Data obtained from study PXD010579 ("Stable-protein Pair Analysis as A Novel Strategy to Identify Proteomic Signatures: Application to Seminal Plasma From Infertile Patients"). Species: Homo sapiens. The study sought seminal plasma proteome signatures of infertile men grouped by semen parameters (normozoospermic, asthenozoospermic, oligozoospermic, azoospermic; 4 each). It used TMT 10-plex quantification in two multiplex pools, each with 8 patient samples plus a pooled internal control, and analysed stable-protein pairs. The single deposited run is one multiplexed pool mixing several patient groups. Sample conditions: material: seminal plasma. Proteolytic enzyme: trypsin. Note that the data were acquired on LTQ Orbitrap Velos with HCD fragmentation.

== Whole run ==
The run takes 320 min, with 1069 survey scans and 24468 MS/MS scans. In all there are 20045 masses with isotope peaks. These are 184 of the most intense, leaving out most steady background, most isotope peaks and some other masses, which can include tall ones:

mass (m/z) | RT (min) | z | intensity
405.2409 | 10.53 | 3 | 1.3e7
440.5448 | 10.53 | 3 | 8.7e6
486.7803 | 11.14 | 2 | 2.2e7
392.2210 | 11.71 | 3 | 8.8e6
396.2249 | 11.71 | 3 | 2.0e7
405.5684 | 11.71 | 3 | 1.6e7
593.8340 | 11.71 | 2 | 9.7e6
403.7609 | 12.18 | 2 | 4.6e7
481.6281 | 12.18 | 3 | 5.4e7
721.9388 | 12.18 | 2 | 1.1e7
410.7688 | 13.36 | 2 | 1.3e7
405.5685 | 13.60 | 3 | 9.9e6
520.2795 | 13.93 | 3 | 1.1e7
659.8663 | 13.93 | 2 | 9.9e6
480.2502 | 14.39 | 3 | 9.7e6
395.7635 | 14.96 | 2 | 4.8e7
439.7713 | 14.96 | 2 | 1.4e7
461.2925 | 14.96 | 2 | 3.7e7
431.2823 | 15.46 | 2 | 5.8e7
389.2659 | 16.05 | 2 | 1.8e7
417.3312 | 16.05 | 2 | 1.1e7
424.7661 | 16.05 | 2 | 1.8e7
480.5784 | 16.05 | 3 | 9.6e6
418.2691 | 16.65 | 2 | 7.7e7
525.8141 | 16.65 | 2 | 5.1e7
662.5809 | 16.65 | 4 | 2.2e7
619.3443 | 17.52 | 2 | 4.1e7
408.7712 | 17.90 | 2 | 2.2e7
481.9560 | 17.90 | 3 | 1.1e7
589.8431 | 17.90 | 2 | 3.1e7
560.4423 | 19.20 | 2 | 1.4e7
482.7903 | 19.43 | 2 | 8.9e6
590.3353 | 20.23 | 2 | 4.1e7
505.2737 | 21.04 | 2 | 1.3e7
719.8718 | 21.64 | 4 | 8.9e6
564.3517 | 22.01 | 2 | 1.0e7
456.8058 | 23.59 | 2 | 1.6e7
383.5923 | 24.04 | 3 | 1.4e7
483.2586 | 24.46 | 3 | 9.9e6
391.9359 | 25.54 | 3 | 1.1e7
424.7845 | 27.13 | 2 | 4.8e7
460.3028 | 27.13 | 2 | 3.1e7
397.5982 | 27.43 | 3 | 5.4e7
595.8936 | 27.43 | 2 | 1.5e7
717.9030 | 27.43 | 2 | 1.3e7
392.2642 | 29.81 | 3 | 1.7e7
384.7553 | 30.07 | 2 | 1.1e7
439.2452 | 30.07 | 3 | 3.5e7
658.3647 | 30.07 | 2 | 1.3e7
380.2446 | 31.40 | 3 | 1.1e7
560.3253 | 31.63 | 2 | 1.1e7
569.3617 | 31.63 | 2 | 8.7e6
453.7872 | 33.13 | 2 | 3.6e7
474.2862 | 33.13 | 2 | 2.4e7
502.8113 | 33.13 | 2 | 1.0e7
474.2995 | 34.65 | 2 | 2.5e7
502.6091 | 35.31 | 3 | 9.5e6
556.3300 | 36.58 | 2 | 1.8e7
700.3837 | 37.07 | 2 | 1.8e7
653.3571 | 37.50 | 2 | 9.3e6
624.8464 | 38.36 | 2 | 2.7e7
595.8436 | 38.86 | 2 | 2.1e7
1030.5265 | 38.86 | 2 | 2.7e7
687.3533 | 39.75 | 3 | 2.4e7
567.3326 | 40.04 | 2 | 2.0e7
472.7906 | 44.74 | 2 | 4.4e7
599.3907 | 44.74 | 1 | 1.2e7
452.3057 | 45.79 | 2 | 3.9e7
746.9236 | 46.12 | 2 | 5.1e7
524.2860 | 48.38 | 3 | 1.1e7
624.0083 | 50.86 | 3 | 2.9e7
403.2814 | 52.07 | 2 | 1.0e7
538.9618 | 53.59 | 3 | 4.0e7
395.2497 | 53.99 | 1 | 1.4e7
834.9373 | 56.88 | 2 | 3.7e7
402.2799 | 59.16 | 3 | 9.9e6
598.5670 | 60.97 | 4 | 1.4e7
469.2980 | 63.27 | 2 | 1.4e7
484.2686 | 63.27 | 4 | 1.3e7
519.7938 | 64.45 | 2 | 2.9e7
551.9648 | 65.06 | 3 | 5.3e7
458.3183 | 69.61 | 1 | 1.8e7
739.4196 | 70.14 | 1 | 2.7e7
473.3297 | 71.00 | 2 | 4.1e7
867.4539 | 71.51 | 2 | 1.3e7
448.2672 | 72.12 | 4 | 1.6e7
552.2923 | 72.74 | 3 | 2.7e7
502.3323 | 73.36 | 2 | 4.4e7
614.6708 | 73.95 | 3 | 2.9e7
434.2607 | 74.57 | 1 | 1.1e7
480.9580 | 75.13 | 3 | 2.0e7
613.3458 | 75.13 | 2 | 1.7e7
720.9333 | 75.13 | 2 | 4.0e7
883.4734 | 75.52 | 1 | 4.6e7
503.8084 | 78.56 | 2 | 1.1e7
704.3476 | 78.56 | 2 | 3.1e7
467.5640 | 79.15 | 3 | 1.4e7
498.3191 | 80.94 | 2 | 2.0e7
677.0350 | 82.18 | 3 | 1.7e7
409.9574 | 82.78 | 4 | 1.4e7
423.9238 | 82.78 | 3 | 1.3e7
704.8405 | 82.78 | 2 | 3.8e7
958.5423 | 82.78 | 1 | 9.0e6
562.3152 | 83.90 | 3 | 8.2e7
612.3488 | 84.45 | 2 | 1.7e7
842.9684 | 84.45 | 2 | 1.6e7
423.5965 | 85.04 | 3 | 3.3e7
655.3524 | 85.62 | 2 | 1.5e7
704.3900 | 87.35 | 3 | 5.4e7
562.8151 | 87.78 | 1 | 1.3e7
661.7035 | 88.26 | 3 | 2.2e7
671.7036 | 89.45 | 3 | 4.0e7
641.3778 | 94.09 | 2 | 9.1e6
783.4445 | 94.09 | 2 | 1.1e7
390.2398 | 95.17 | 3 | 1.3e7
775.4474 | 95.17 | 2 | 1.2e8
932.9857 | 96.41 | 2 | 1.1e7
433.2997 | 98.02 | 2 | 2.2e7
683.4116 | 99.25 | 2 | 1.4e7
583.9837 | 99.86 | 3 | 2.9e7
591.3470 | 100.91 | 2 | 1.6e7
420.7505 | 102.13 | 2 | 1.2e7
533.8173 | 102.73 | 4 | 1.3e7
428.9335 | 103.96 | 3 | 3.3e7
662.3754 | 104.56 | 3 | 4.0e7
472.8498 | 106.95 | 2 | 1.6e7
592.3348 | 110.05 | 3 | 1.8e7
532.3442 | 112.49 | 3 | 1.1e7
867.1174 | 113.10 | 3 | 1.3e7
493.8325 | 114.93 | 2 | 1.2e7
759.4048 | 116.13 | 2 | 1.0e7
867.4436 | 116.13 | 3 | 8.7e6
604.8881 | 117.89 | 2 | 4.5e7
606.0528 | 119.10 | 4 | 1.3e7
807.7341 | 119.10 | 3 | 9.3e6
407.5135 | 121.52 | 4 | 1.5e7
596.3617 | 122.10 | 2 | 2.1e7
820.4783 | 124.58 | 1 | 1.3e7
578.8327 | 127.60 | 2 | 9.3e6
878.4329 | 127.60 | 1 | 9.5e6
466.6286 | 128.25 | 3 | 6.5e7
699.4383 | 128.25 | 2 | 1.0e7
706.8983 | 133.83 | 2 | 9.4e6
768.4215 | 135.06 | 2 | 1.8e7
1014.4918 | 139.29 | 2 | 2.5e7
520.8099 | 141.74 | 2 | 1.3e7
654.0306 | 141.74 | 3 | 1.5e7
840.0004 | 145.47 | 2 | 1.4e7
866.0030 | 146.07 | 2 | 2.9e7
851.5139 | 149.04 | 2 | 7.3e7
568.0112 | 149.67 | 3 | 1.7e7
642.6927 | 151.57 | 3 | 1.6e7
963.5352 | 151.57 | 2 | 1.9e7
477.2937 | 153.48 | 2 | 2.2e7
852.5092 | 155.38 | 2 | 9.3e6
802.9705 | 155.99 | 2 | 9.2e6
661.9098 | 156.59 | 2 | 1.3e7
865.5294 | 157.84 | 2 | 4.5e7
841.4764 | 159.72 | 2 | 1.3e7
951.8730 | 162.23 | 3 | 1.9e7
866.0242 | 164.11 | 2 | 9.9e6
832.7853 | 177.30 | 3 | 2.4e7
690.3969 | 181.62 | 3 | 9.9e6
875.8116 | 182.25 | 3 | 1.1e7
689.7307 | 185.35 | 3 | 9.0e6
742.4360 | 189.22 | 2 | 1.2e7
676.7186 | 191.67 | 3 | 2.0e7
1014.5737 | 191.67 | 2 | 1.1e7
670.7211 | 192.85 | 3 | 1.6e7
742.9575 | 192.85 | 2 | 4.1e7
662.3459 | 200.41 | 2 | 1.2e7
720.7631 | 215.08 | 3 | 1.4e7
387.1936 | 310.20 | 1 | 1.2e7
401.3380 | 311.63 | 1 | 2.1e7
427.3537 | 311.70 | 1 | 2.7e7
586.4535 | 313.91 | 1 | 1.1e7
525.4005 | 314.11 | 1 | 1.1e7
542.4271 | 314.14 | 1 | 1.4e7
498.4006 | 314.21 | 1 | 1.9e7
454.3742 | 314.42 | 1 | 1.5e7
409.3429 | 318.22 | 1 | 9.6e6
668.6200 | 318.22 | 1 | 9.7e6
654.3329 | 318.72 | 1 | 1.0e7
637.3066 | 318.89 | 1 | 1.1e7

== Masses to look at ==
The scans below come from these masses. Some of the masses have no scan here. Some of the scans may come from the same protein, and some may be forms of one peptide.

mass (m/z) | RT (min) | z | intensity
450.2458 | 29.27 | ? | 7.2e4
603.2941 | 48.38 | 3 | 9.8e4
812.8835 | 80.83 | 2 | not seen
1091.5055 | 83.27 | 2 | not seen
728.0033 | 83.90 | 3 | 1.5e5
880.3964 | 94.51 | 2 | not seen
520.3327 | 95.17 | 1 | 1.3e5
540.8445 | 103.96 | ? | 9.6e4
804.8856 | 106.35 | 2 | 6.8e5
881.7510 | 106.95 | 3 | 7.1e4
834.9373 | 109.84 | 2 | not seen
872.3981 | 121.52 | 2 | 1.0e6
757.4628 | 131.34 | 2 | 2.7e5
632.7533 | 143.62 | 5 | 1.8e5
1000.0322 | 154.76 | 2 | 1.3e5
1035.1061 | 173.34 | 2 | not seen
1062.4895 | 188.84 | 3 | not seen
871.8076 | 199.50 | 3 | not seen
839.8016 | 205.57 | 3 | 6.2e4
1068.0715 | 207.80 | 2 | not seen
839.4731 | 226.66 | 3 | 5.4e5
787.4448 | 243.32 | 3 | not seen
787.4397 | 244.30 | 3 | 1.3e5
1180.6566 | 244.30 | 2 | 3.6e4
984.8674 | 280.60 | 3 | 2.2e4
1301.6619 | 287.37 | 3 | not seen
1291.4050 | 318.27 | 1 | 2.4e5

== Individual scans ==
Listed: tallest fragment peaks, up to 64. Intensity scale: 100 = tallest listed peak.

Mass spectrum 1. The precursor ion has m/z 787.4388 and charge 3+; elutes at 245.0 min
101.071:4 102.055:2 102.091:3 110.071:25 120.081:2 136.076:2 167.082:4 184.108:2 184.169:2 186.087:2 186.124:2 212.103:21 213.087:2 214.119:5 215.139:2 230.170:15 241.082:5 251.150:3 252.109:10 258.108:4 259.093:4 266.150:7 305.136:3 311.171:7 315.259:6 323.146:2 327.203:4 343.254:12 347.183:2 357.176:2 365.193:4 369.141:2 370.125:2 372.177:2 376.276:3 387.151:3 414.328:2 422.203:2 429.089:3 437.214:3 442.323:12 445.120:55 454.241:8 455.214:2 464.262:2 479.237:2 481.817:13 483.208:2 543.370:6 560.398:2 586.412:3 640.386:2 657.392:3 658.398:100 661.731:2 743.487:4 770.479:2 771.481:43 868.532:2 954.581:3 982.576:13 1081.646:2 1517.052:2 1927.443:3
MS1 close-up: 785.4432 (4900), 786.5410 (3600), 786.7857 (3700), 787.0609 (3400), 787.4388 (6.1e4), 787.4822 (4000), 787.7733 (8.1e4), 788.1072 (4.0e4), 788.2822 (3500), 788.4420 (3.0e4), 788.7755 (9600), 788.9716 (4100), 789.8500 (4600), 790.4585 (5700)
What each peak is: 454.241 [y4], 343.254 [b1 +[TMT6plex]-L], 442.323 [b2 +V], 543.370 [b3 +T], 658.398 [b4 +D], 771.481 [b5 +L], 868.532 [b6 +P], 982.576 [b7 +N], 1081.646 [b8 +V], 437.214 [y4-NH3], 640.386 [b4-H2O], 315.259 [a1], 414.328 [a2], 743.487 [a5], 954.581 [a7], 184.108 [internal PN-CO], 186.087 [internal NA], 186.124 [internal NV-CO], 212.103 [internal PN], 214.119 [internal NV], 241.082 [internal EE-H2O], 251.150 [internal IH], 252.109 [internal HN], 258.108 [internal QE], 259.093 [internal EE], 311.171 [internal PNV], 323.146 [internal HNA], 327.203 [internal IVN], 357.176 [internal VQE], 365.193 [internal NIH], 369.141 [internal QEE-H2O], 372.177 [internal EEI], 387.151 [internal QEE], 464.262 [internal VNIH], 479.237 [internal NIHN], 101.071 [immonium Q], 102.055 [immonium E], 110.071 [immonium H], 230.170 [intact tag]
Sequences that fit:
  [TMT6plex]-LVTDLPNVQEEIVNIHNAL | high
From: Cysteine-rich secretory protein 1 (CRISP1, P54107)

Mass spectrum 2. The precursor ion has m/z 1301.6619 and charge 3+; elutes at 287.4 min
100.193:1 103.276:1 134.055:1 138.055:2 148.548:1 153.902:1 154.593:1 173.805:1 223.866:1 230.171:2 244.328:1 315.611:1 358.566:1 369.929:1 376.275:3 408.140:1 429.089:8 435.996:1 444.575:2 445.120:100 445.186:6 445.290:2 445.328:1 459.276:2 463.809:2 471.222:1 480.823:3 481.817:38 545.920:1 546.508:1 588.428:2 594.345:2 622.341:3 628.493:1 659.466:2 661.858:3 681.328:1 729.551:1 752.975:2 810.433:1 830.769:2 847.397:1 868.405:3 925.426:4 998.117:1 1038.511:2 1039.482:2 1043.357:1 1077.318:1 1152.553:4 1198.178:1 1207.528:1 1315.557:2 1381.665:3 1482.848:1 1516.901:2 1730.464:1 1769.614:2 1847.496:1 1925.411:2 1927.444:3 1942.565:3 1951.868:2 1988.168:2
What each peak is: 376.275 [y1 +K[TMT6plex]], 588.428 [y3 +LV], 659.466 [y4 +A], 459.276 [b2 +[TMT6plex]-TQ], 622.341 [b3 +Y], 868.405 [b5 +MD], 925.426 [b6 +G], 1038.511 [b7 +I], 1152.553 [b8 +N], 594.345 [a3], 230.171 [intact tag]
Sequences that fit:
  [TMT6plex]-TQYMDGINIDIEQEVNC[Carbamidomethyl]LSPEYDALTALVK[TMT6plex] selected as M+2 | fairly high
From: Di-N-acetylchitobiase (CTBS, Q01459)

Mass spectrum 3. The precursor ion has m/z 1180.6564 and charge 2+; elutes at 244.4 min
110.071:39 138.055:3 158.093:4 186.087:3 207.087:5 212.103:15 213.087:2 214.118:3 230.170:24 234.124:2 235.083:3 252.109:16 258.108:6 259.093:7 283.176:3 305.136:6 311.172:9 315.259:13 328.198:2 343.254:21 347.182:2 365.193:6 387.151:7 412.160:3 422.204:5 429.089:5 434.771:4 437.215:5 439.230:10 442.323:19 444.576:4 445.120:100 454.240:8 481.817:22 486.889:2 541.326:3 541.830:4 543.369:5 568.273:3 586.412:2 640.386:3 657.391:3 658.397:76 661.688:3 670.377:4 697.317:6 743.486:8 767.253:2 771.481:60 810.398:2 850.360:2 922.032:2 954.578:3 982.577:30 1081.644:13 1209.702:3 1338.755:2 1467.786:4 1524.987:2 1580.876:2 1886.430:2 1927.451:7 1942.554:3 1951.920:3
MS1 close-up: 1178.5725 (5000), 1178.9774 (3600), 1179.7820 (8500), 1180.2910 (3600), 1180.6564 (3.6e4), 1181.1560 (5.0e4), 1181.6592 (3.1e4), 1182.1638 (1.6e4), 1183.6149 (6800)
The same neutral mass as scan 1, at another charge. Shared peaks include that scan's b1, b2, b3, b4, b5, b7, b8 and y4.
What each peak is: 454.240 [y4], 343.254 [b1 +[TMT6plex]-L], 442.323 [b2 +V], 543.369 [b3 +T], 658.397 [b4 +D], 771.481 [b5 +L], 982.577 [b7 +PN], 1081.644 [b8 +V], 1209.702 [b9 +Q], 1338.755 [b10 +E], 1467.786 [b11 +E], 1580.876 [b12 +I], 437.215 [y4-NH3], 640.386 [b4-H2O], 315.259 [a1], 743.486 [a5], 954.578 [a7], 158.093 [internal NA-CO], 186.087 [internal NA], 212.103 [internal PN], 214.118 [internal NV], 252.109 [internal HN], 258.108 [internal QE], 259.093 [internal EE], 311.172 [internal PNV], 365.193 [internal NIH], 387.151 [internal QEE], 439.230 [internal PNVQ], 568.273 [internal PNVQE], 697.317 [internal PNVQEE], 110.071 [immonium H], 230.170 [intact tag]
Sequences that fit:
  [TMT6plex]-LVTDLPNVQEEIVNIHNAL | high
From: Cysteine-rich secretory protein 1 (CRISP1, P54107)

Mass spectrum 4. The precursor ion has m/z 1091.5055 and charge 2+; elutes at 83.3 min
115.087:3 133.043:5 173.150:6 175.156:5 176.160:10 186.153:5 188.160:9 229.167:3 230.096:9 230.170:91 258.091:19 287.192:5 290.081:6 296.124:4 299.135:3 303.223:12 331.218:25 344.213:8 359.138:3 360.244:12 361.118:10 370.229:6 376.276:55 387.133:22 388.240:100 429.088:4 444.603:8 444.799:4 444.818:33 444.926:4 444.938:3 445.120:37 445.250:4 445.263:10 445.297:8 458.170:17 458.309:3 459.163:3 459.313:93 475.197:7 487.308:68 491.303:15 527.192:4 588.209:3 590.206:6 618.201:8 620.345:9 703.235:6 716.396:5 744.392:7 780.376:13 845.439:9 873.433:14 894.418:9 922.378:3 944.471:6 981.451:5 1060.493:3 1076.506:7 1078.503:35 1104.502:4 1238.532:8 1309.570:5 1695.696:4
What each peak is: 376.276 [y1 +K[TMT6plex]], 491.303 [y2 +D], 620.345 [y3 +E], 780.376 [y4 +C[Carbamidomethyl]], 894.418 [y5 +N], 981.451 [y6 +S], 1078.503 [y7 +P], 1238.532 [y8 +C[Carbamidomethyl]], 1309.570 [y9 +A], 1695.696 [y12 +PC[Carbamidomethyl]E], 331.218 [b1 +[TMT6plex]-T], 388.240 [b2 +G], 487.308 [b3 +V], 744.392 [b5 +PC[Carbamidomethyl]], 873.433 [b6 +E], 944.471 [b7 +A], 1104.502 [b8 +C[Carbamidomethyl]], 1060.493 [y7-H2O], 370.229 [b2-H2O], 303.223 [a1], 360.244 [a2], 459.313 [a3], 716.396 [a5], 845.439 [a6], 1076.506 [a8], 230.096 [internal PC[Carbamidomethyl]-CO], 258.091 [internal PC[Carbamidomethyl]], 290.081 [internal C[Carbamidomethyl]E], 299.135 [internal PSN], 361.118 [internal C[Carbamidomethyl]EA], 387.133 [internal PC[Carbamidomethyl]E], 458.170 [internal PC[Carbamidomethyl]EA], 459.163 [internal C[Carbamidomethyl]PSN], 588.209 [internal PSNC[Carbamidomethyl]E], 618.201 [internal PC[Carbamidomethyl]EAC[Carbamidomethyl]], 703.235 [internal PSNC[Carbamidomethyl]ED], 133.043 [immonium C(cam)], 230.170 [intact tag]
Sequences that fit:
  [TMT6plex]-TGVPC[Carbamidomethyl]EAC[Carbamidomethyl]PSNC[Carbamidomethyl]EDK[TMT6plex] | high
From: Cysteine-rich secretory protein 1 (CRISP1, P54107)

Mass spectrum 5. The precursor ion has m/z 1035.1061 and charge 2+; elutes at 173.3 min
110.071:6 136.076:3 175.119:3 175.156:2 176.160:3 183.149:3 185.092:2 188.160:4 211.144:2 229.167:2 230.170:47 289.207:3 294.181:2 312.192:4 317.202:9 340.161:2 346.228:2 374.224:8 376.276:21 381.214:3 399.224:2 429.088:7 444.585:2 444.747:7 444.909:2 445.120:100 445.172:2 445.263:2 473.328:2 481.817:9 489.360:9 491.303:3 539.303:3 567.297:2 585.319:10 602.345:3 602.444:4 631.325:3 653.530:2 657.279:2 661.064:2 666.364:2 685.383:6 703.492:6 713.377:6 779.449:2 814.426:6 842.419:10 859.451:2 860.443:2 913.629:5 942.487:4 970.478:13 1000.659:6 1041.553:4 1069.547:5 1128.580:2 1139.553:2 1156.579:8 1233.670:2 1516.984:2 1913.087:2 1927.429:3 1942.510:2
What each peak is: 376.276 [y1 +K[TMT6plex]], 489.360 [y2 +L], 602.444 [y3 +L], 703.492 [y4 +T], 913.629 [y6 +PL], 1000.659 [y7 +S], 317.202 [b1 +[TMT6plex]-S], 374.224 [b2 +G], 585.319 [b4 +PN], 713.377 [b5 +Q], 842.419 [b6 +E], 970.478 [b7 +Q], 1069.547 [b8 +V], 1156.579 [b9 +S], 1139.553 [b9-NH3], 289.207 [a1], 346.228 [a2], 685.383 [a5], 814.426 [a6], 942.487 [a7], 1041.553 [a8], 1128.580 [a9], 294.181 [internal PLT-H2O], 312.192 [internal PLT], 340.161 [internal PNQ], 399.224 [internal SPLT], 230.170 [intact tag]
Sequences that fit:
  [TMT6plex]-SGPNQEQVSPLTLLK[TMT6plex] | high
From: Alpha-2-antiplasmin (SERPINF2, P08697)

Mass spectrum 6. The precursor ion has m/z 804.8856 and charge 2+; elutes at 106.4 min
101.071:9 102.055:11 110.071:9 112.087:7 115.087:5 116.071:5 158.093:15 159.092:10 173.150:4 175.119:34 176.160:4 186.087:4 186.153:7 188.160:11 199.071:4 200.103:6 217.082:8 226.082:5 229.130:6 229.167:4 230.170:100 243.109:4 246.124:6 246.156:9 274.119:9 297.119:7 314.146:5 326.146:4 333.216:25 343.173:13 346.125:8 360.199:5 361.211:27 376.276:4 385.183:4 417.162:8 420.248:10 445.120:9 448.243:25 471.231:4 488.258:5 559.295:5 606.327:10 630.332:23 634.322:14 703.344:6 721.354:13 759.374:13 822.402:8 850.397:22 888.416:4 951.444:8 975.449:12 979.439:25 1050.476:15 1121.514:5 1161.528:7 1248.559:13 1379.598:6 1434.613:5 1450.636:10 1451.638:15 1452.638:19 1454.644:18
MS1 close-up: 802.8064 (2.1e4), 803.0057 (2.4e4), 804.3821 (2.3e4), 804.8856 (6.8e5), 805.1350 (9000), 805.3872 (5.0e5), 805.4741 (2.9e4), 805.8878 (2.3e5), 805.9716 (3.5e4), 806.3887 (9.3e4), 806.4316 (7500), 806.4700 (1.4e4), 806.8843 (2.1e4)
What each peak is: 175.119 [y1 +R], 246.156 [y2 +A], 360.199 [y3 +N], 488.258 [y4 +Q], 559.295 [y5 +A], 630.332 [y6 +A], 759.374 [y7 +E], 888.416 [y8 +E], 975.449 [y9 +S], 1161.528 [y10 +W], 1248.559 [y11 +S], 361.211 [b1 +[TMT6plex]-M], 448.243 [b2 +S], 634.322 [b3 +W], 721.354 [b4 +S], 850.397 [b5 +E], 979.439 [b6 +E], 1050.476 [b7 +A], 1121.514 [b8 +A], 158.093 [y1-NH3], 229.130 [y2-NH3], 343.173 [y3-NH3], 471.231 [y4-NH3], 703.344 [b4-H2O], 333.216 [a1], 420.248 [a2], 606.327 [a3], 822.402 [a5], 951.444 [a6], 186.087 [internal NA], 199.071 [internal SE-H2O], 200.103 [internal AQ], 217.082 [internal SE], 243.109 [internal QN], 246.124 [internal SW-CO], 274.119 [internal SW], 314.146 [internal AQN], 346.125 [internal SEE], 385.183 [internal AAQN], 417.162 [internal SEEA], 101.071 [immonium Q], 102.055 [immonium E], 112.087 [immonium R-NH3], 159.092 [immonium W], 230.170 [intact tag]
Sequences that fit:
  [TMT6plex]-MSWSEEAAQNAR | high
From: Cysteine-rich secretory protein 1 (CRISP1, P54107)

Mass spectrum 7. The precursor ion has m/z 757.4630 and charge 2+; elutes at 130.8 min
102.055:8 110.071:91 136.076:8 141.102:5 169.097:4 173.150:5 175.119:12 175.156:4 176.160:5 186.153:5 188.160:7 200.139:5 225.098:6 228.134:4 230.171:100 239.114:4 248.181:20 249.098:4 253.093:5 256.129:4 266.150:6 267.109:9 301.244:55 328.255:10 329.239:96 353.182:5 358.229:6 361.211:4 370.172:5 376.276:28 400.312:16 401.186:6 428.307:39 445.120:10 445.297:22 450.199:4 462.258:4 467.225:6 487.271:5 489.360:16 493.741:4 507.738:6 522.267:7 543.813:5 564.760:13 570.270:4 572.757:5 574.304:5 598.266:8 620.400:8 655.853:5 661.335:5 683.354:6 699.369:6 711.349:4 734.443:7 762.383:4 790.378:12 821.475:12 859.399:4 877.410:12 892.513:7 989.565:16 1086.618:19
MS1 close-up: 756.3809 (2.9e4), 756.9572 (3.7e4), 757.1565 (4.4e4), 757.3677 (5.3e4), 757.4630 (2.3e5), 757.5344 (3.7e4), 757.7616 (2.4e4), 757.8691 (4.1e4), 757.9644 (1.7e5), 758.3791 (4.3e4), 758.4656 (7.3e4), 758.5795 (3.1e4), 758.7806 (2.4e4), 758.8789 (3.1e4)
What each peak is: 376.276 [y1 +K[TMT6plex]], 489.360 [y2 +L], 620.400 [y3 +M], 734.443 [y4 +N], 821.475 [y5 +S], 892.513 [y6 +A], 989.565 [y7 +P], 1086.618 [y8 +P], 543.813 [y8(2+)], 329.239 [b1 +[TMT6plex]-V], 428.307 [b2 +V], 301.244 [a1], 400.312 [a2], 256.129 [internal PAS], 266.150 [internal PPA], 353.182 [internal PPAS], 370.172 [internal PASN], 467.225 [internal PPASN], 598.266 [internal PPASNM], 230.171 [intact tag]
Sequences that fit:
  [TMT6plex]-VVPPASNMLK[TMT6plex] | high
From: Cysteine-rich secretory protein 1 (CRISP1, P54107)

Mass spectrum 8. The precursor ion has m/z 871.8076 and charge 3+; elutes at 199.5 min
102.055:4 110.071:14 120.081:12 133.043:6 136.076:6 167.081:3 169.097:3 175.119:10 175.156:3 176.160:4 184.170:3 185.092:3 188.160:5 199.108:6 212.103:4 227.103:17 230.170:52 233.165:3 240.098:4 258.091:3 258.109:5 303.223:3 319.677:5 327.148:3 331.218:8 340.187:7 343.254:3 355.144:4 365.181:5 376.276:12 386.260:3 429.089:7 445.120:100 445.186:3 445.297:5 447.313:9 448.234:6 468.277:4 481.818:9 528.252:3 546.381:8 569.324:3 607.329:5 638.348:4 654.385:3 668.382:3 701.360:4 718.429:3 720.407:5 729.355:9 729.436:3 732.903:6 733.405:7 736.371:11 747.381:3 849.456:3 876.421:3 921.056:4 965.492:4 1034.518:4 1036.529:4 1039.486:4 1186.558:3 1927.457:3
What each peak is: 376.276 [y1 +K[TMT6plex]], 447.313 [y2 +A], 546.381 [y3 +V], 718.429 [y5 +GD], 965.492 [y7 +SC[Carbamidomethyl]], 1036.529 [y8 +A], 331.218 [b1 +[TMT6plex]-T], 607.329 [b3 +FE], 736.371 [b4 +E], 849.456 [b5 +I], 668.382 [b7(2+) +K[TMT6plex]E], 732.903 [b8(2+) +E], 1034.518 [b14(2+)], 303.223 [a1], 729.436 [internal EEIK[TMT6plex]], 102.055 [immonium E], 120.081 [immonium F], 133.043 [immonium C(cam)], 230.170 [intact tag], 733.405 [b8(2+) isotope]
Sequences that fit:
  [TMT6plex]-TFEEIK[TMT6plex]EEIASC[Carbamidomethyl]GDVAK[TMT6plex] | high
From: Carboxypeptidase Q (CPQ, Q9Y646)

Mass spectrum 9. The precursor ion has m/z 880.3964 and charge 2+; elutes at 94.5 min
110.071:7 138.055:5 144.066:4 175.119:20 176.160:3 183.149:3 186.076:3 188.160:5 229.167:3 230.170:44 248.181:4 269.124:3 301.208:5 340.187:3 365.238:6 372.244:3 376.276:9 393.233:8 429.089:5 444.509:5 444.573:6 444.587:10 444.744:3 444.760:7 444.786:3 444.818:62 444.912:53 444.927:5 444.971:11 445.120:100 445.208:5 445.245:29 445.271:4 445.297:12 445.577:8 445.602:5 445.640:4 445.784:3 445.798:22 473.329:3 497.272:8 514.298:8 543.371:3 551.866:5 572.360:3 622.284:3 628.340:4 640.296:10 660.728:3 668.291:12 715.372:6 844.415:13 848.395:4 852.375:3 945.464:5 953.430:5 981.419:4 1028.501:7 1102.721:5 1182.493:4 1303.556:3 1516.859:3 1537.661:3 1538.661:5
What each peak is: 175.119 [y1 +R], 514.298 [y4 +PLE], 628.340 [y5 +N], 715.372 [y6 +S], 844.415 [y7 +E], 945.464 [y8 +T], 393.233 [b1 +[TMT6plex]-Y], 668.291 [b3 +C[Carbamidomethyl]D], 497.272 [y4-NH3], 1028.501 [y9-CH4SO], 1303.556 [y11-CH4SO], 852.375 [b5-CH4SO], 981.419 [b6-CH4SO], 1182.493 [b8-CH4SO], 365.238 [a1], 640.296 [a3], 848.395 [prec-CH4SO(2+)], 230.170 [intact tag]
Sequences that fit:
  [TMT6plex]-YC[Carbamidomethyl]DM[Oxidation]TESNPLER | high
From: Cysteine-rich secretory protein 1 (CRISP1, P54107)

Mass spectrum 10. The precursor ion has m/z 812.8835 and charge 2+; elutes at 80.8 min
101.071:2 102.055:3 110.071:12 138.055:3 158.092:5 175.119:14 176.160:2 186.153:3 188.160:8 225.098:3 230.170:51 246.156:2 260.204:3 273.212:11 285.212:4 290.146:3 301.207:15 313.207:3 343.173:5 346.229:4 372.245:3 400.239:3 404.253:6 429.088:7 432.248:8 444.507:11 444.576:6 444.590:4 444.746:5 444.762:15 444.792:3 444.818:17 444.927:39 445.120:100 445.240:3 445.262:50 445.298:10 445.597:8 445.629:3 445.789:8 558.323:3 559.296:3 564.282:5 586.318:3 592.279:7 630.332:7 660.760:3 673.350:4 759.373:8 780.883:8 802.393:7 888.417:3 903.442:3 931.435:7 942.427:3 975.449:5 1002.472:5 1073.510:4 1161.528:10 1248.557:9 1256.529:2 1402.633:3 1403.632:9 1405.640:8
Compared with scan 6, this peptide measures about 16.00 Da heavier. Shared peaks include that scan's y2, y5, y6, y7, y8, y9, y10 and y11.
What each peak is: 175.119 [y1 +R], 246.156 [y2 +A], 559.296 [y5 +AQN], 630.332 [y6 +A], 759.373 [y7 +E], 888.417 [y8 +E], 975.449 [y9 +S], 1161.528 [y10 +W], 1248.557 [y11 +S], 158.092 [y1-NH3], 343.173 [y3-NH3], 400.239 [b2-CH4SO], 586.318 [b3-CH4SO], 673.350 [b4-CH4SO], 802.393 [b5-CH4SO], 931.435 [b6-CH4SO], 1002.472 [b7-CH4SO], 1073.510 [b8-CH4SO], 780.883 [prec-CH4SO(2+)], 101.071 [immonium Q], 102.055 [immonium E], 230.170 [intact tag]
Sequences that fit:
  [TMT6plex]-M[Oxidation]SWSEEAAQNAR | fairly high
From: Cysteine-rich secretory protein 1 (CRISP1, P54107)

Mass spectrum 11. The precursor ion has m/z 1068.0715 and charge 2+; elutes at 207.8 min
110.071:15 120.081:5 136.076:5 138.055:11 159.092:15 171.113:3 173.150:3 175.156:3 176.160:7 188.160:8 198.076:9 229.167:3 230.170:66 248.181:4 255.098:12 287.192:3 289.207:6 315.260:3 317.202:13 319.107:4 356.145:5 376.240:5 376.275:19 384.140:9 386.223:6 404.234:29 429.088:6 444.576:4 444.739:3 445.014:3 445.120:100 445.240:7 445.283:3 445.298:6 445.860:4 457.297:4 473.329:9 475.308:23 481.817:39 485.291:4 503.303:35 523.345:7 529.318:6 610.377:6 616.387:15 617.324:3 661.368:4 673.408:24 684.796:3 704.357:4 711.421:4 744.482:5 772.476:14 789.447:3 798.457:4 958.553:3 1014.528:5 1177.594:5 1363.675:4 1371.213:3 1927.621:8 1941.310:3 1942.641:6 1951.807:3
What each peak is: 376.275 [y1 +K[TMT6plex]], 523.345 [y2 +F], 610.377 [y3 +S], 711.421 [y4 +T], 798.457 [y5 +S], 1014.528 [y7 +SE], 1177.594 [y8 +Y], 1363.675 [y9 +W], 317.202 [b1 +[TMT6plex]-S], 404.234 [b2 +S], 503.303 [b3 +V], 616.387 [b4 +I], 673.408 [b5 +G], 772.476 [b6 +V], 958.553 [b7 +W], 386.223 [b2-H2O], 485.291 [b3-H2O], 289.207 [a1], 376.240 [a2], 475.308 [a3], 744.482 [a6], 120.081 [immonium F], 136.076 [immonium Y], 159.092 [immonium W], 230.170 [intact tag]
Sequences that fit:
  [TMT6plex]-SSVIGVWYSESTSFK[TMT6plex] | high
From: Cysteine-rich secretory protein 1 (CRISP1, P54107)

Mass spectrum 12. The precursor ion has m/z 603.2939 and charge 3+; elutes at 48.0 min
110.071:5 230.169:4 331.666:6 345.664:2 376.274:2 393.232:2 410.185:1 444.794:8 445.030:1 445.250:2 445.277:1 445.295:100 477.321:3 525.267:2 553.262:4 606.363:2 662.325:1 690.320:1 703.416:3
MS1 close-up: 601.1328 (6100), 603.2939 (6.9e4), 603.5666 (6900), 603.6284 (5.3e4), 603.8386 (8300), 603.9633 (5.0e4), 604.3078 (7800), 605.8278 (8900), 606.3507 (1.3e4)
What each peak is: 376.274 [y1 +K[TMT6plex]], 477.321 [y2 +T], 606.363 [y3 +E], 703.416 [y4 +P], 393.232 [b1 +[TMT6plex]-Y], 553.262 [b2 +C[Carbamidomethyl]], 690.320 [b3 +H], 345.664 [b3(2+)], 410.185 [b4(2+) +E], 525.267 [a2], 662.325 [a3], 110.071 [immonium H], 230.169 [intact tag]
Sequences that fit:
  [TMT6plex]-YC[Carbamidomethyl]HEGNDPETK[TMT6plex] | high
From: Cysteine-rich secretory protein 1 (CRISP1, P54107)

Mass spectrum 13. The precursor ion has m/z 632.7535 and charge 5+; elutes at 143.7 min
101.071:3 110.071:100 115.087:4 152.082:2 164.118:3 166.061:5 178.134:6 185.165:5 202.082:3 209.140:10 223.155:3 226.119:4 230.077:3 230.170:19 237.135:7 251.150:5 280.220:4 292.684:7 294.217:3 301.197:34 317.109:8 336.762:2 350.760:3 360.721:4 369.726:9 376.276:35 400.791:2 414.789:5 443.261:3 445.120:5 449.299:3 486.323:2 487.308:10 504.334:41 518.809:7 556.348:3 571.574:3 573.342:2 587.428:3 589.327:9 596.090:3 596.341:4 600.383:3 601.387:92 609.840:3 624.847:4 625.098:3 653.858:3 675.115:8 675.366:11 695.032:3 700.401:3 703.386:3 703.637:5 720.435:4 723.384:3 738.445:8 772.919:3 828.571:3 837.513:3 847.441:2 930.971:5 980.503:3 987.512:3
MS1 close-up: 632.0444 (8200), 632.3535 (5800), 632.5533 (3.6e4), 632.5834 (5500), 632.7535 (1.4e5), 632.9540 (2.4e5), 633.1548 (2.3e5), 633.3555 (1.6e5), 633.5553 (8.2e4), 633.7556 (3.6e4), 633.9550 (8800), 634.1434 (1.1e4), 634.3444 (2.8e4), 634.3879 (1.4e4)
What each peak is: 376.276 [y1 +K[TMT6plex]], 504.334 [y2 +Q], 601.387 [y3 +P], 301.197 [y3(2+)], 487.308 [b3 +[TMT6plex]-SLG], 486.323 [y2-H2O], 292.684 [y3-NH3(2+)], 101.071 [immonium Q], 230.170 [intact tag]
Sequences that fit:
  [TMT6plex]-SLGLK[TMT6plex]MLQC[Carbamidomethyl]GYSVVFGSRN[Deamidated]PQK[TMT6plex] selected as M+2 | very low
From: Metalloreductase STEAP4 (STEAP4, Q687X5), if the peptide is right

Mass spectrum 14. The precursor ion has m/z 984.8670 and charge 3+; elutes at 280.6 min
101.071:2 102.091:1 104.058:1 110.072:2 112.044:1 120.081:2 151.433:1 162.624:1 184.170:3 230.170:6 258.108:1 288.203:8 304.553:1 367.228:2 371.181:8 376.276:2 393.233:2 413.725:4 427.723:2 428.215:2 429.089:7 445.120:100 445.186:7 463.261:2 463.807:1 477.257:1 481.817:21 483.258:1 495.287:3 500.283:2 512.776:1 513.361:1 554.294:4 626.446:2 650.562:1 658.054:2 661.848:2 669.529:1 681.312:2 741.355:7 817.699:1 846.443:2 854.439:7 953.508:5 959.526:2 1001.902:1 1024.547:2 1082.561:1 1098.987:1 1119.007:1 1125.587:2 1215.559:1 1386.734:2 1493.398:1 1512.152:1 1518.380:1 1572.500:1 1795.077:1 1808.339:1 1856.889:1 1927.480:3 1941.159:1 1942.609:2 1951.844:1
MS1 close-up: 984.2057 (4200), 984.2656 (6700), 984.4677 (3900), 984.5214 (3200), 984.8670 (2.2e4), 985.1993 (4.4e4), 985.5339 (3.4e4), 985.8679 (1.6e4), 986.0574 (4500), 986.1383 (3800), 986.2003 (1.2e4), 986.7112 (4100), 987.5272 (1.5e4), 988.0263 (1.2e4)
What each peak is: 288.203 [y2 +LR], 500.283 [y4 +PD], 846.443 [y7 +FQA], 959.526 [y8 +L], 1386.734 [y12], 367.228 [b1 +[TMT6plex]-H], 495.287 [b2 +Q], 741.355 [b4 +MD], 371.181 [b4(2+)], 854.439 [b5 +L], 427.723 [b5(2+)], 953.508 [b6 +V], 477.257 [b6(2+)], 1024.547 [b7 +A], 512.776 [b7(2+)], 1125.587 [b8 +T], 483.258 [y4-NH3], 554.294 [y5-NH3], 428.215 [internal GLQE], 101.071 [immonium Q], 110.072 [immonium H], 120.081 [immonium F], 230.170 [intact tag]
Sequences that fit:
  [TMT6plex]-HQMDLVATLSQLGLQELFQAPDLR | high
From: Alpha-2-antiplasmin (SERPINF2, P08697)

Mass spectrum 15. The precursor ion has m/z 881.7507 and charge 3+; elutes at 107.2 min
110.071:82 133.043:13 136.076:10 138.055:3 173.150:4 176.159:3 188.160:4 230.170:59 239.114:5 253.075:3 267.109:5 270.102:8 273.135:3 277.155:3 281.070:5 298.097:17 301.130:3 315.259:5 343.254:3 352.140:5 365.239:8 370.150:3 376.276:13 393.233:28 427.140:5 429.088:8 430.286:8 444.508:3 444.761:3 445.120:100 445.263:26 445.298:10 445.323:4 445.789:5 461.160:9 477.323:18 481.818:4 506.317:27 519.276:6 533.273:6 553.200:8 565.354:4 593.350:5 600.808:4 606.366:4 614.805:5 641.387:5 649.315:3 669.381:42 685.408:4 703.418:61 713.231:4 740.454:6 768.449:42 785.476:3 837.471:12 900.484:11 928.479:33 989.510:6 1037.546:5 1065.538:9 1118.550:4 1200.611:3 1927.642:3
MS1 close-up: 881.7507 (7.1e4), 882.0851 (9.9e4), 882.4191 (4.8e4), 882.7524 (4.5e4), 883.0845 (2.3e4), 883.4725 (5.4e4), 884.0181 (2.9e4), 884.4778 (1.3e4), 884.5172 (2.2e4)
Against scan 12, this peptide measures about 835.37 Da heavier. The peaks in common include that scan's b1, y1, y2, y3 and y4.
What each peak is: 376.276 [y1 +K[TMT6plex]], 477.323 [y2 +T], 606.366 [y3 +E], 703.418 [y4 +P], 989.510 [y7 +GND], 1118.550 [y8 +E], 393.233 [b1 +[TMT6plex]-Y], 506.317 [b2 +L], 669.381 [b3 +Y], 768.449 [b4 +V], 928.479 [b5 +C[Carbamidomethyl]], 1065.538 [b6 +H], 533.273 [b6(2+)], 614.805 [b7(2+) +Y], 685.408 [y4-H2O], 365.239 [a1], 641.387 [a3], 740.454 [a4], 900.484 [a5], 1037.546 [a6], 239.114 [internal HE-CO], 267.109 [internal HE], 270.102 [internal C[Carbamidomethyl]H-CO], 273.135 [internal HY-CO], 277.155 [internal LY], 298.097 [internal C[Carbamidomethyl]H], 301.130 [internal HY], 427.140 [internal C[Carbamidomethyl]HE], 461.160 [internal C[Carbamidomethyl]HY], 110.071 [immonium H], 133.043 [immonium C(cam)], 136.076 [immonium Y], 230.170 [intact tag]
Sequences that fit:
  [TMT6plex]-YLYVC[Carbamidomethyl]HYC[Carbamidomethyl]HEGNDPETK[TMT6plex] | high
From: Cysteine-rich secretory protein 1 (CRISP1, P54107)

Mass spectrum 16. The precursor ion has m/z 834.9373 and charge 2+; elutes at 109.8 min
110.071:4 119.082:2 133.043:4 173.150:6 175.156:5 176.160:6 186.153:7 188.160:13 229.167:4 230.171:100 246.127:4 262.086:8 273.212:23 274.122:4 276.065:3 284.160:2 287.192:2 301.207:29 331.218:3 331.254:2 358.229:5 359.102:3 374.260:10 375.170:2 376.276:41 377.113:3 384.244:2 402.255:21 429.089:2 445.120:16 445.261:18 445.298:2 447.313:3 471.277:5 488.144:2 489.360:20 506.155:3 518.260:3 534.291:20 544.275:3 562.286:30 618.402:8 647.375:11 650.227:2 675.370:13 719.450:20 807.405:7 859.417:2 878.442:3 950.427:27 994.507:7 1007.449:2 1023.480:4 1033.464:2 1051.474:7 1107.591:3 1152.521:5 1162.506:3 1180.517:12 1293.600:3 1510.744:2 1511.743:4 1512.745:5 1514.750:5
What each peak is: 376.276 [y1 +K[TMT6plex]], 489.360 [y2 +I], 618.402 [y3 +E], 719.450 [y4 +T], 994.507 [y6 +C[Carbamidomethyl]D], 1107.591 [y7 +L], 301.207 [b1 +[TMT6plex]-A], 402.255 [b2 +T], 562.286 [b3 +C[Carbamidomethyl]], 675.370 [b4 +L], 950.427 [b6 +C[Carbamidomethyl]D], 1051.474 [b7 +T], 1180.517 [b8 +E], 1293.600 [b9 +I], 384.244 [b2-H2O], 544.275 [b3-H2O], 1033.464 [b7-H2O], 1162.506 [b8-H2O], 273.212 [a1], 374.260 [a2], 534.291 [a3], 647.375 [a4], 1023.480 [a7], 1152.521 [a8], 246.127 [internal C[Carbamidomethyl]L-CO], 262.086 [internal TC[Carbamidomethyl]], 274.122 [internal C[Carbamidomethyl]L], 276.065 [internal C[Carbamidomethyl]D], 359.102 [internal C[Carbamidomethyl]DT-H2O], 375.170 [internal TC[Carbamidomethyl]L], 377.113 [internal C[Carbamidomethyl]DT], 506.155 [internal C[Carbamidomethyl]DTE], 133.043 [immonium C(cam)], 230.171 [intact tag]
Sequences that fit:
  [TMT6plex]-ATC[Carbamidomethyl]LC[Carbamidomethyl]DTEIK[TMT6plex] | high
From: Cysteine-rich secretory protein 1 (CRISP1, P54107)

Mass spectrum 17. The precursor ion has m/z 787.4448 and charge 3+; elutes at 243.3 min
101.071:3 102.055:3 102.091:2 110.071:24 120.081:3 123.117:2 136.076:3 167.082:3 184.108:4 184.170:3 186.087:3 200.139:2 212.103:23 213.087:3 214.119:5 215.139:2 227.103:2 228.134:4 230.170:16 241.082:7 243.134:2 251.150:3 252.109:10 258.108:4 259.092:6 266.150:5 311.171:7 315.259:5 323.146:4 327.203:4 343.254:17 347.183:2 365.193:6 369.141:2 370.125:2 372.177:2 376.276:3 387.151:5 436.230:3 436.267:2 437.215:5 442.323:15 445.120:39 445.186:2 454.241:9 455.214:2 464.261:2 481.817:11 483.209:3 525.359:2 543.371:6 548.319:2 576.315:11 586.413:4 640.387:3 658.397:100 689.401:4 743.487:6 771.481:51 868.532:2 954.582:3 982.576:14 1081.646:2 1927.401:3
The same neutral mass as scan 3, in a different charge state. Recurring here: that scan's b1, b2, b3, b4, b5, b7, b8 and y4.
What each peak is: 454.241 [y4], 343.254 [b1 +[TMT6plex]-L], 442.323 [b2 +V], 543.371 [b3 +T], 658.397 [b4 +D], 771.481 [b5 +L], 868.532 [b6 +P], 982.576 [b7 +N], 1081.646 [b8 +V], 436.230 [y4-H2O], 437.215 [y4-NH3], 525.359 [b3-H2O], 640.387 [b4-H2O], 315.259 [a1], 743.487 [a5], 954.582 [a7], 184.108 [internal PN-CO], 186.087 [internal NA], 200.139 [internal VQ-CO], 212.103 [internal PN], 214.119 [internal NV], 215.139 [internal EI-CO], 228.134 [internal VQ], 241.082 [internal EE-H2O], 243.134 [internal EI], 251.150 [internal IH], 252.109 [internal HN], 258.108 [internal QE], 259.092 [internal EE], 311.171 [internal PNV], 323.146 [internal HNA], 327.203 [internal IVN], 365.193 [internal NIH], 369.141 [internal QEE-H2O], 372.177 [internal EEI], 387.151 [internal QEE], 464.261 [internal VNIH], 101.071 [immonium Q], 102.055 [immonium E], 110.071 [immonium H], 230.170 [intact tag]
Sequences that fit:
  [TMT6plex]-LVTDLPNVQEEIVNIHNAL | fairly high
From: Cysteine-rich secretory protein 1 (CRISP1, P54107)

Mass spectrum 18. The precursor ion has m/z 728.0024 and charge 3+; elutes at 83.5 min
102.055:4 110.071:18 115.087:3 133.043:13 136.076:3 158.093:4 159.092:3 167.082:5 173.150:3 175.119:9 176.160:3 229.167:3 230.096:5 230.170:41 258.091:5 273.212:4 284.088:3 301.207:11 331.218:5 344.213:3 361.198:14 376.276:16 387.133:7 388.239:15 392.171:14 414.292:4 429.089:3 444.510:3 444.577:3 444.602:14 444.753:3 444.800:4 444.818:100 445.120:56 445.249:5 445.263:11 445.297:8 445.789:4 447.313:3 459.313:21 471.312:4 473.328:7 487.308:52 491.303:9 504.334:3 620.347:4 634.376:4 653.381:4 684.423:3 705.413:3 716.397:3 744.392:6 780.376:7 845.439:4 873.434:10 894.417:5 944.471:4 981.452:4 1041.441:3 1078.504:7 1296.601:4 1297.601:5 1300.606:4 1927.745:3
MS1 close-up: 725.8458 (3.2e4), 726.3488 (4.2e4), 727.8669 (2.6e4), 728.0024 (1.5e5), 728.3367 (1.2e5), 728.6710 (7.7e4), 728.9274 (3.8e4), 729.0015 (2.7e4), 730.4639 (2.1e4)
The same neutral mass as scan 4, in a different charge state and at about the same time. Recurring here: that scan's b7, y1, y2, y3, y4, y5, y6 and y7.
What each peak is: 376.276 [y1 +K[TMT6plex]], 491.303 [y2 +D], 620.347 [y3 +E], 780.376 [y4 +C[Carbamidomethyl]], 894.417 [y5 +N], 981.452 [y6 +S], 1078.504 [y7 +P], 331.218 [b1 +[TMT6plex]-T], 388.239 [b2 +G], 487.308 [b3 +V], 744.392 [b5 +PC[Carbamidomethyl]], 873.434 [b6 +E], 944.471 [b7 +A], 459.313 [a3], 716.397 [a5], 845.439 [a6], 387.133 [internal PC[Carbamidomethyl]E], 102.055 [immonium E], 133.043 [immonium C(cam)], 230.170 [intact tag]
Sequences that fit:
  [TMT6plex]-TGVPC[Carbamidomethyl]EAC[Carbamidomethyl]PSNC[Carbamidomethyl]EDK[TMT6plex] | high
From: Cysteine-rich secretory protein 1 (CRISP1, P54107)

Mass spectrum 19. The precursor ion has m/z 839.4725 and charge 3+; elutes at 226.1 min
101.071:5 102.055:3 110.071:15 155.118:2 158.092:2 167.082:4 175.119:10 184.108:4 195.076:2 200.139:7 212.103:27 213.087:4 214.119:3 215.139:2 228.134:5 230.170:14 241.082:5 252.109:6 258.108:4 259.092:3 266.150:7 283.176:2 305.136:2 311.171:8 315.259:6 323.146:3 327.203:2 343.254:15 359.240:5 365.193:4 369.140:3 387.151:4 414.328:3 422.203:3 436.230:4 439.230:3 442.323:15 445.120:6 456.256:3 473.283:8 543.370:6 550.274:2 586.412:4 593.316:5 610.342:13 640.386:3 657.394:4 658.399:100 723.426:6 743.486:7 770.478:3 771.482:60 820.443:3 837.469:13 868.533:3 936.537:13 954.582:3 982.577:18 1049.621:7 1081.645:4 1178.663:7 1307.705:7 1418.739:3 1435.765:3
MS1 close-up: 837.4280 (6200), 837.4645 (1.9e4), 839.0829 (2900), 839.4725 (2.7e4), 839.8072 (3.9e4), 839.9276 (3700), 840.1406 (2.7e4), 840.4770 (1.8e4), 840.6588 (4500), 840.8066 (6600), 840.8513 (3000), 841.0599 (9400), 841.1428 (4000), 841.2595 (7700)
Against scan 17, the neutral mass is about 156.08 Da heavier. The peaks in common include that scan's b1, b2, b3, b4, b5, b6, b7 and b8.
What each peak is: 175.119 [y1 +R], 359.240 [y3 +AL], 473.283 [y4 +N], 610.342 [y5 +H], 723.426 [y6 +I], 837.469 [y7 +N], 936.537 [y8 +V], 1049.621 [y9 +I], 1178.663 [y10 +E], 1307.705 [y11 +E], 1435.765 [y12 +Q], 343.254 [b1 +[TMT6plex]-L], 442.323 [b2 +V], 543.370 [b3 +T], 658.399 [b4 +D], 771.482 [b5 +L], 868.533 [b6 +P], 982.577 [b7 +N], 1081.645 [b8 +V], 158.092 [y1-NH3], 456.256 [y4-NH3], 593.316 [y5-NH3], 820.443 [y7-NH3], 1418.739 [y12-NH3], 640.386 [b4-H2O], 315.259 [a1], 414.328 [a2], 743.486 [a5], 954.582 [a7], 184.108 [internal PN-CO], 200.139 [internal VQ-CO], 212.103 [internal PN], 214.119 [internal NV], 228.134 [internal VQ], 241.082 [internal EE-H2O], 252.109 [internal HN], 258.108 [internal QE], 259.092 [internal EE], 311.171 [internal PNV], 323.146 [internal HNA], 327.203 [internal IVN], 365.193 [internal NIH], 369.140 [internal QEE-H2O], 387.151 [internal QEE], 436.230 [internal IHNA], 439.230 [internal PNVQ], 101.071 [immonium Q], 102.055 [immonium E], 110.071 [immonium H], 230.170 [intact tag]
Sequences that fit:
  [TMT6plex]-LVTDLPNVQEEIVNIHNALR | high
From: Cysteine-rich secretory protein 1 (CRISP1, P54107)

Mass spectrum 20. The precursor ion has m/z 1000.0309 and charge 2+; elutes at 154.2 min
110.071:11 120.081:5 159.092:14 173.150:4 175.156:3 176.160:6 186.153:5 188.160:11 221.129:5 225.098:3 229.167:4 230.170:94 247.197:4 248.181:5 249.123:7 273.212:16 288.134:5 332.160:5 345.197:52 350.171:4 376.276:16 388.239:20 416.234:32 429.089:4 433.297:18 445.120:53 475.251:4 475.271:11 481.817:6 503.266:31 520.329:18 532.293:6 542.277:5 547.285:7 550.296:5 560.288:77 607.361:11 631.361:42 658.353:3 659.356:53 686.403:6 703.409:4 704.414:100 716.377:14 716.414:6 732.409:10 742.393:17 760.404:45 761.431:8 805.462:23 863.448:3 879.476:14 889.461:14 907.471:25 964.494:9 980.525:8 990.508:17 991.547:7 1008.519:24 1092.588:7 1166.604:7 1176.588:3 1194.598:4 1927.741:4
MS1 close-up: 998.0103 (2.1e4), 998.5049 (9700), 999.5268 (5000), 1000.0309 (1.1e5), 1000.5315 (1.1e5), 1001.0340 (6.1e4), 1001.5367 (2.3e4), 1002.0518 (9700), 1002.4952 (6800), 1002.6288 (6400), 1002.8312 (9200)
What each peak is: 376.276 [y1 +K[TMT6plex]], 433.297 [y2 +G], 520.329 [y3 +S], 607.361 [y4 +S], 704.414 [y5 +P], 805.462 [y6 +T], 991.547 [y7 +W], 1092.588 [y8 +T], 345.197 [b1 +[TMT6plex]-D], 416.234 [b2 +A], 503.266 [b3 +S], 560.288 [b4 +G], 659.356 [b5 +V], 760.404 [b6 +T], 907.471 [b7 +F], 1008.519 [b8 +T], 1194.598 [b9 +W], 686.403 [y5-H2O], 542.277 [b4-H2O], 742.393 [b6-H2O], 889.461 [b7-H2O], 990.508 [b8-H2O], 1176.588 [b9-H2O], 388.239 [a2], 475.271 [a3], 532.293 [a4], 631.361 [a5], 732.409 [a6], 879.476 [a7], 980.525 [a8], 1166.604 [a9], 221.129 [internal TF-CO], 249.123 [internal TF], 288.134 [internal TW], 332.160 [internal TFT-H2O], 350.171 [internal TFT], 120.081 [immonium F], 159.092 [immonium W], 230.170 [intact tag]
Sequences that fit:
  [TMT6plex]-DASGVTFTWTPSSGK[TMT6plex] | high
From: Immunoglobulin heavy constant alpha 1 (IGHA1, P01876)

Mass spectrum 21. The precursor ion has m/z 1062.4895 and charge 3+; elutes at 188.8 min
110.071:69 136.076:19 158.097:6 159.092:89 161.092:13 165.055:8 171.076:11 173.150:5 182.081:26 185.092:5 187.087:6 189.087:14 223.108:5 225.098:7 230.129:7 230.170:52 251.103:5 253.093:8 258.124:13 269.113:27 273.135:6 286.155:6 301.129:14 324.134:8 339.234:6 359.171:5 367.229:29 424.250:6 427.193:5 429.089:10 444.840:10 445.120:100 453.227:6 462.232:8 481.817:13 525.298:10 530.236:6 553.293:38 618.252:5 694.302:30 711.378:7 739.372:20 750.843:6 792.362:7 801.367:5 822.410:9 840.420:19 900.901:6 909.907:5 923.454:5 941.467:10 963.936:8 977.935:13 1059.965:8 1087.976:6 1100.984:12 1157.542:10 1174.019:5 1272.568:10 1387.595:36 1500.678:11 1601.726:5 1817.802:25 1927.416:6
What each peak is: 182.081 [y1 +Y], 269.113 [y2 +S], 367.229 [b1 +[TMT6plex]-H], 424.250 [b2 +G], 553.293 [b3 +E], 739.372 [b4 +W], 840.420 [b5 +T], 941.467 [b6 +T], 1157.542 [b8 +TD], 1272.568 [b9 +D], 1387.595 [b10 +D], 694.302 [b10(2+)], 1500.678 [b11 +I], 750.843 [b11(2+)], 1601.726 [b12 +T], 801.367 [b12(2+)], 1817.802 [b14 +TD], 977.935 [b15(2+) +H], 1174.019 [b18(2+) +YTQ], 251.103 [y2-H2O], 822.410 [b5-H2O], 923.454 [b6-H2O], 462.232 [b6-H2O(2+)], 792.362 [b12-H2O(2+)], 1100.984 [b17-H2O(2+)], 339.234 [a1], 525.298 [a3], 711.378 [a4], 161.092 [internal TS-CO], 171.076 [internal TS-H2O], 189.087 [internal TS], 225.098 [internal DH-CO], 230.129 [internal WA-CO], 253.093 [internal DH], 258.124 [internal WA], 273.135 [internal HY-CO], 286.155 [internal VW], 301.129 [internal HY], 359.171 [internal WAT], 530.236 [internal HYTQ], 110.071 [immonium H], 136.076 [immonium Y], 159.092 [immonium W], 230.170 [intact tag]
Sequences that fit:
  [TMT6plex]-HGEWTTTDDDITTDHYTQIVWATSY | high
From: Cysteine-rich secretory protein 1 (CRISP1, P54107)

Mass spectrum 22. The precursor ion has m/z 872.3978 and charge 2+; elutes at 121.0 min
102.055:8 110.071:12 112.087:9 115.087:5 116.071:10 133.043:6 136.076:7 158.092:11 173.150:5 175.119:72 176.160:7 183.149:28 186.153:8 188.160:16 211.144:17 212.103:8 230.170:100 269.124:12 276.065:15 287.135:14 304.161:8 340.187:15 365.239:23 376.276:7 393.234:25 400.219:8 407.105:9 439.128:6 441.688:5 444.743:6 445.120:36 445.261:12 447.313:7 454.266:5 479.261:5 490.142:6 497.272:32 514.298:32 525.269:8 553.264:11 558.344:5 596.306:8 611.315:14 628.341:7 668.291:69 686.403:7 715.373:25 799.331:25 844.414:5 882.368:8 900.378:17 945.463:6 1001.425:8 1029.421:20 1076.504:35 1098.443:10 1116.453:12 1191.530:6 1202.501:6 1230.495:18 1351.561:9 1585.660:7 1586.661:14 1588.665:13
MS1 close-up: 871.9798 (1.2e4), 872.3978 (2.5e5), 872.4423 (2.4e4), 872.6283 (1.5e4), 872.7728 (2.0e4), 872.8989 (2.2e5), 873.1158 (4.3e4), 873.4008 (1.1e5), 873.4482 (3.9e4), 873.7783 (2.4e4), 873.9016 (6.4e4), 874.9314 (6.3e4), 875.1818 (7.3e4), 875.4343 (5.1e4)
Against scan 9, the neutral mass is about 16.00 Da lighter. Shared peaks include that scan's b1, b3, y1, y4, y5, y6, y7 and y8.
What each peak is: 175.119 [y1 +R], 304.161 [y2 +E], 514.298 [y4 +PL], 628.341 [y5 +N], 715.373 [y6 +S], 844.414 [y7 +E], 945.463 [y8 +T], 1076.504 [y9 +M], 1191.530 [y10 +D], 1351.561 [y11 +C[Carbamidomethyl]], 393.234 [b1 +[TMT6plex]-Y], 553.264 [b2 +C[Carbamidomethyl]], 668.291 [b3 +D], 799.331 [b4 +M], 900.378 [b5 +T], 1029.421 [b6 +E], 1116.453 [b7 +S], 1230.495 [b8 +N], 158.092 [y1-NH3], 287.135 [y2-NH3], 400.219 [y3-NH3], 497.272 [y4-NH3], 611.315 [y5-NH3], 882.368 [b5-H2O], 1098.443 [b7-H2O], 365.239 [a1], 525.269 [a2], 1001.425 [a6], 1202.501 [a8], 183.149 [internal PL-CO], 211.144 [internal PL], 212.103 [internal NP], 276.065 [internal C[Carbamidomethyl]D], 340.187 [internal PLE], 407.105 [internal C[Carbamidomethyl]DM], 102.055 [immonium E], 112.087 [immonium R-NH3], 133.043 [immonium C(cam)], 136.076 [immonium Y], 230.170 [intact tag]
Sequences that fit:
  [TMT6plex]-YC[Carbamidomethyl]DMTESNPLER | high
From: Cysteine-rich secretory protein 1 (CRISP1, P54107)

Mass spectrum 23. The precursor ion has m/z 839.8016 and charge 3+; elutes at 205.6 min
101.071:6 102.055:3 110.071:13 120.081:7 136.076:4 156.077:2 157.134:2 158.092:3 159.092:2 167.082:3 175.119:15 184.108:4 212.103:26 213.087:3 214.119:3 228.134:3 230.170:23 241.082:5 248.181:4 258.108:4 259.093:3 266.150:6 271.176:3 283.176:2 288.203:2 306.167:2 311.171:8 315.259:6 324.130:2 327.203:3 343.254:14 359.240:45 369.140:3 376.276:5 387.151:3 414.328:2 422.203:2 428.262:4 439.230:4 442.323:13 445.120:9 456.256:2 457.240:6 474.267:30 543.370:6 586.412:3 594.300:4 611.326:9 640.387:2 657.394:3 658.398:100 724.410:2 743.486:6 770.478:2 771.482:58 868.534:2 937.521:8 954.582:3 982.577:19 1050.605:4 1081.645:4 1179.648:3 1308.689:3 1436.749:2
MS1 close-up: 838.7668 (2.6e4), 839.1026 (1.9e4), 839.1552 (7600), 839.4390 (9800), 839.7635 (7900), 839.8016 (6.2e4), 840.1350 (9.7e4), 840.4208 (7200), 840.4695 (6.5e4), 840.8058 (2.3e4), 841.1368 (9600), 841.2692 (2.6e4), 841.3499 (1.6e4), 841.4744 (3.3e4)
Compared with scan 19, this peptide measures about 0.99 Da heavier. Shared peaks include scan 19's b3, b4, b5, b6, b7, b8, y1 and y3. Shifted by that mass: scan 19's y4 to 474.267, y5 to 611.326, y6 to 724.410, y8 to 937.521, y9 to 1050.605.
What each peak is: 175.119 [y1 +R], 288.203 [y2 +L], 359.240 [y3 +A], 474.267 [y4 +N[Deamidated]], 611.326 [y5 +H], 306.167 [y5(2+)], 724.410 [y6 +I], 937.521 [y8 +VN], 1050.605 [y9 +I], 1179.648 [y10 +E], 1308.689 [y11 +E], 1436.749 [y12 +Q], 343.254 [b1 +[TMT6plex]-L], 442.323 [b2 +V], 543.370 [b3 +T], 658.398 [b4 +D], 771.482 [b5 +L], 868.534 [b6 +P], 982.577 [b7 +N], 1081.645 [b8 +V], 158.092 [y1-NH3], 271.176 [y2-NH3], 456.256 [y4-H2O], 457.240 [y4-NH3], 594.300 [y5-NH3], 640.387 [b4-H2O], 315.259 [a1], 414.328 [a2], 743.486 [a5], 954.582 [a7], 184.108 [internal PN-CO], 212.103 [internal PN], 214.119 [internal NV], 228.134 [internal VQ], 241.082 [internal EE-H2O], 258.108 [internal QE], 259.093 [internal EE], 311.171 [internal PNV], 324.130 [internal HN[Deamidated]A], 327.203 [internal IVN], 369.140 [internal QEE-H2O], 387.151 [internal QEE], 439.230 [internal PNVQ], 101.071 [immonium Q], 102.055 [immonium E], 110.071 [immonium H], 230.170 [intact tag]
Sequences that fit:
  [TMT6plex]-LVTDLPNVQEEIVNIHN[Deamidated]ALR | high
From: Cysteine-rich secretory protein 1 (CRISP1, P54107)

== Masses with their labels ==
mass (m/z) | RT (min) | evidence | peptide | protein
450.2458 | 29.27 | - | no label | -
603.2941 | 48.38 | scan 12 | [TMT6plex]-YC[Carbamidomethyl]HEGNDPETK[TMT6plex] | CRISP1
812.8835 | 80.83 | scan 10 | [TMT6plex]-M[Oxidation]SWSEEAAQNAR | CRISP1
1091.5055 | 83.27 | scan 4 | [TMT6plex]-TGVPC[Carbamidomethyl]EAC[Carbamidomethyl]PSNC[Carbamidomethyl]EDK[TMT6plex] | CRISP1
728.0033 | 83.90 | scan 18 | [TMT6plex]-TGVPC[Carbamidomethyl]EAC[Carbamidomethyl]PSNC[Carbamidomethyl]EDK[TMT6plex] | CRISP1
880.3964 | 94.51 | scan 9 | [TMT6plex]-YC[Carbamidomethyl]DM[Oxidation]TESNPLER | CRISP1
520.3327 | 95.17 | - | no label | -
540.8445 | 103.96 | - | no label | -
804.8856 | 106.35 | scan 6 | [TMT6plex]-MSWSEEAAQNAR | CRISP1
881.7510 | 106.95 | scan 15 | [TMT6plex]-YLYVC[Carbamidomethyl]HYC[Carbamidomethyl]HEGNDPETK[TMT6plex] | CRISP1
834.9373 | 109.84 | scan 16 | [TMT6plex]-ATC[Carbamidomethyl]LC[Carbamidomethyl]DTEIK[TMT6plex] | CRISP1
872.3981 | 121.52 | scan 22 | [TMT6plex]-YC[Carbamidomethyl]DMTESNPLER | CRISP1
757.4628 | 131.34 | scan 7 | [TMT6plex]-VVPPASNMLK[TMT6plex] | CRISP1
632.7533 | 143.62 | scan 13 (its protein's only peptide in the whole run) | [TMT6plex]-SLGLK[TMT6plex]MLQC[Carbamidomethyl]GYSVVFGSRN[Deamidated]PQK[TMT6plex] selected as M+2 (only a guess) | STEAP4, if the peptide is right (rests on one peptide)
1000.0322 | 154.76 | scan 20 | [TMT6plex]-DASGVTFTWTPSSGK[TMT6plex] | IGHA1
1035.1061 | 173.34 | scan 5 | [TMT6plex]-SGPNQEQVSPLTLLK[TMT6plex] | SERPINF2
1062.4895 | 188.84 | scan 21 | [TMT6plex]-HGEWTTTDDDITTDHYTQIVWATSY | CRISP1
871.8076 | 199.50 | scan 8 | [TMT6plex]-TFEEIK[TMT6plex]EEIASC[Carbamidomethyl]GDVAK[TMT6plex] | CPQ
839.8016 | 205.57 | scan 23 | [TMT6plex]-LVTDLPNVQEEIVNIHN[Deamidated]ALR | CRISP1
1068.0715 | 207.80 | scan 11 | [TMT6plex]-SSVIGVWYSESTSFK[TMT6plex] | CRISP1
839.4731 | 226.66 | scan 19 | [TMT6plex]-LVTDLPNVQEEIVNIHNALR | CRISP1
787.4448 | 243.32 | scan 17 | [TMT6plex]-LVTDLPNVQEEIVNIHNAL | CRISP1
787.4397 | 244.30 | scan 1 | [TMT6plex]-LVTDLPNVQEEIVNIHNAL | CRISP1
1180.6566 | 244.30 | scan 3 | [TMT6plex]-LVTDLPNVQEEIVNIHNAL | CRISP1
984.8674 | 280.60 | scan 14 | [TMT6plex]-HQMDLVATLSQLGLQELFQAPDLR | SERPINF2
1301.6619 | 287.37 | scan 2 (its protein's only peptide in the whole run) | [TMT6plex]-TQYMDGINIDIEQEVNC[Carbamidomethyl]LSPEYDALTALVK[TMT6plex] selected as M+2 | CTBS (rests on one peptide)
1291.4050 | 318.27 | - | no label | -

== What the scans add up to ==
- Scans 1, 3, 4, 6, 7, 9, 10, 11, 12, 15, 16, 17, 18, 19, 21, 22 and 23: 11 peptides of Cysteine-rich secretory protein 1 (CRISP1, P54107). These scans cover residues 33-52, 55-76, 81-92, 113-152, 169-185, 191-205 and 240-249 of its 249 residues.
- Scans 5 and 14: 2 peptides of Alpha-2-antiplasmin (SERPINF2, P08697). These scans cover residues 37-51 and 343-366 of its 491 residues.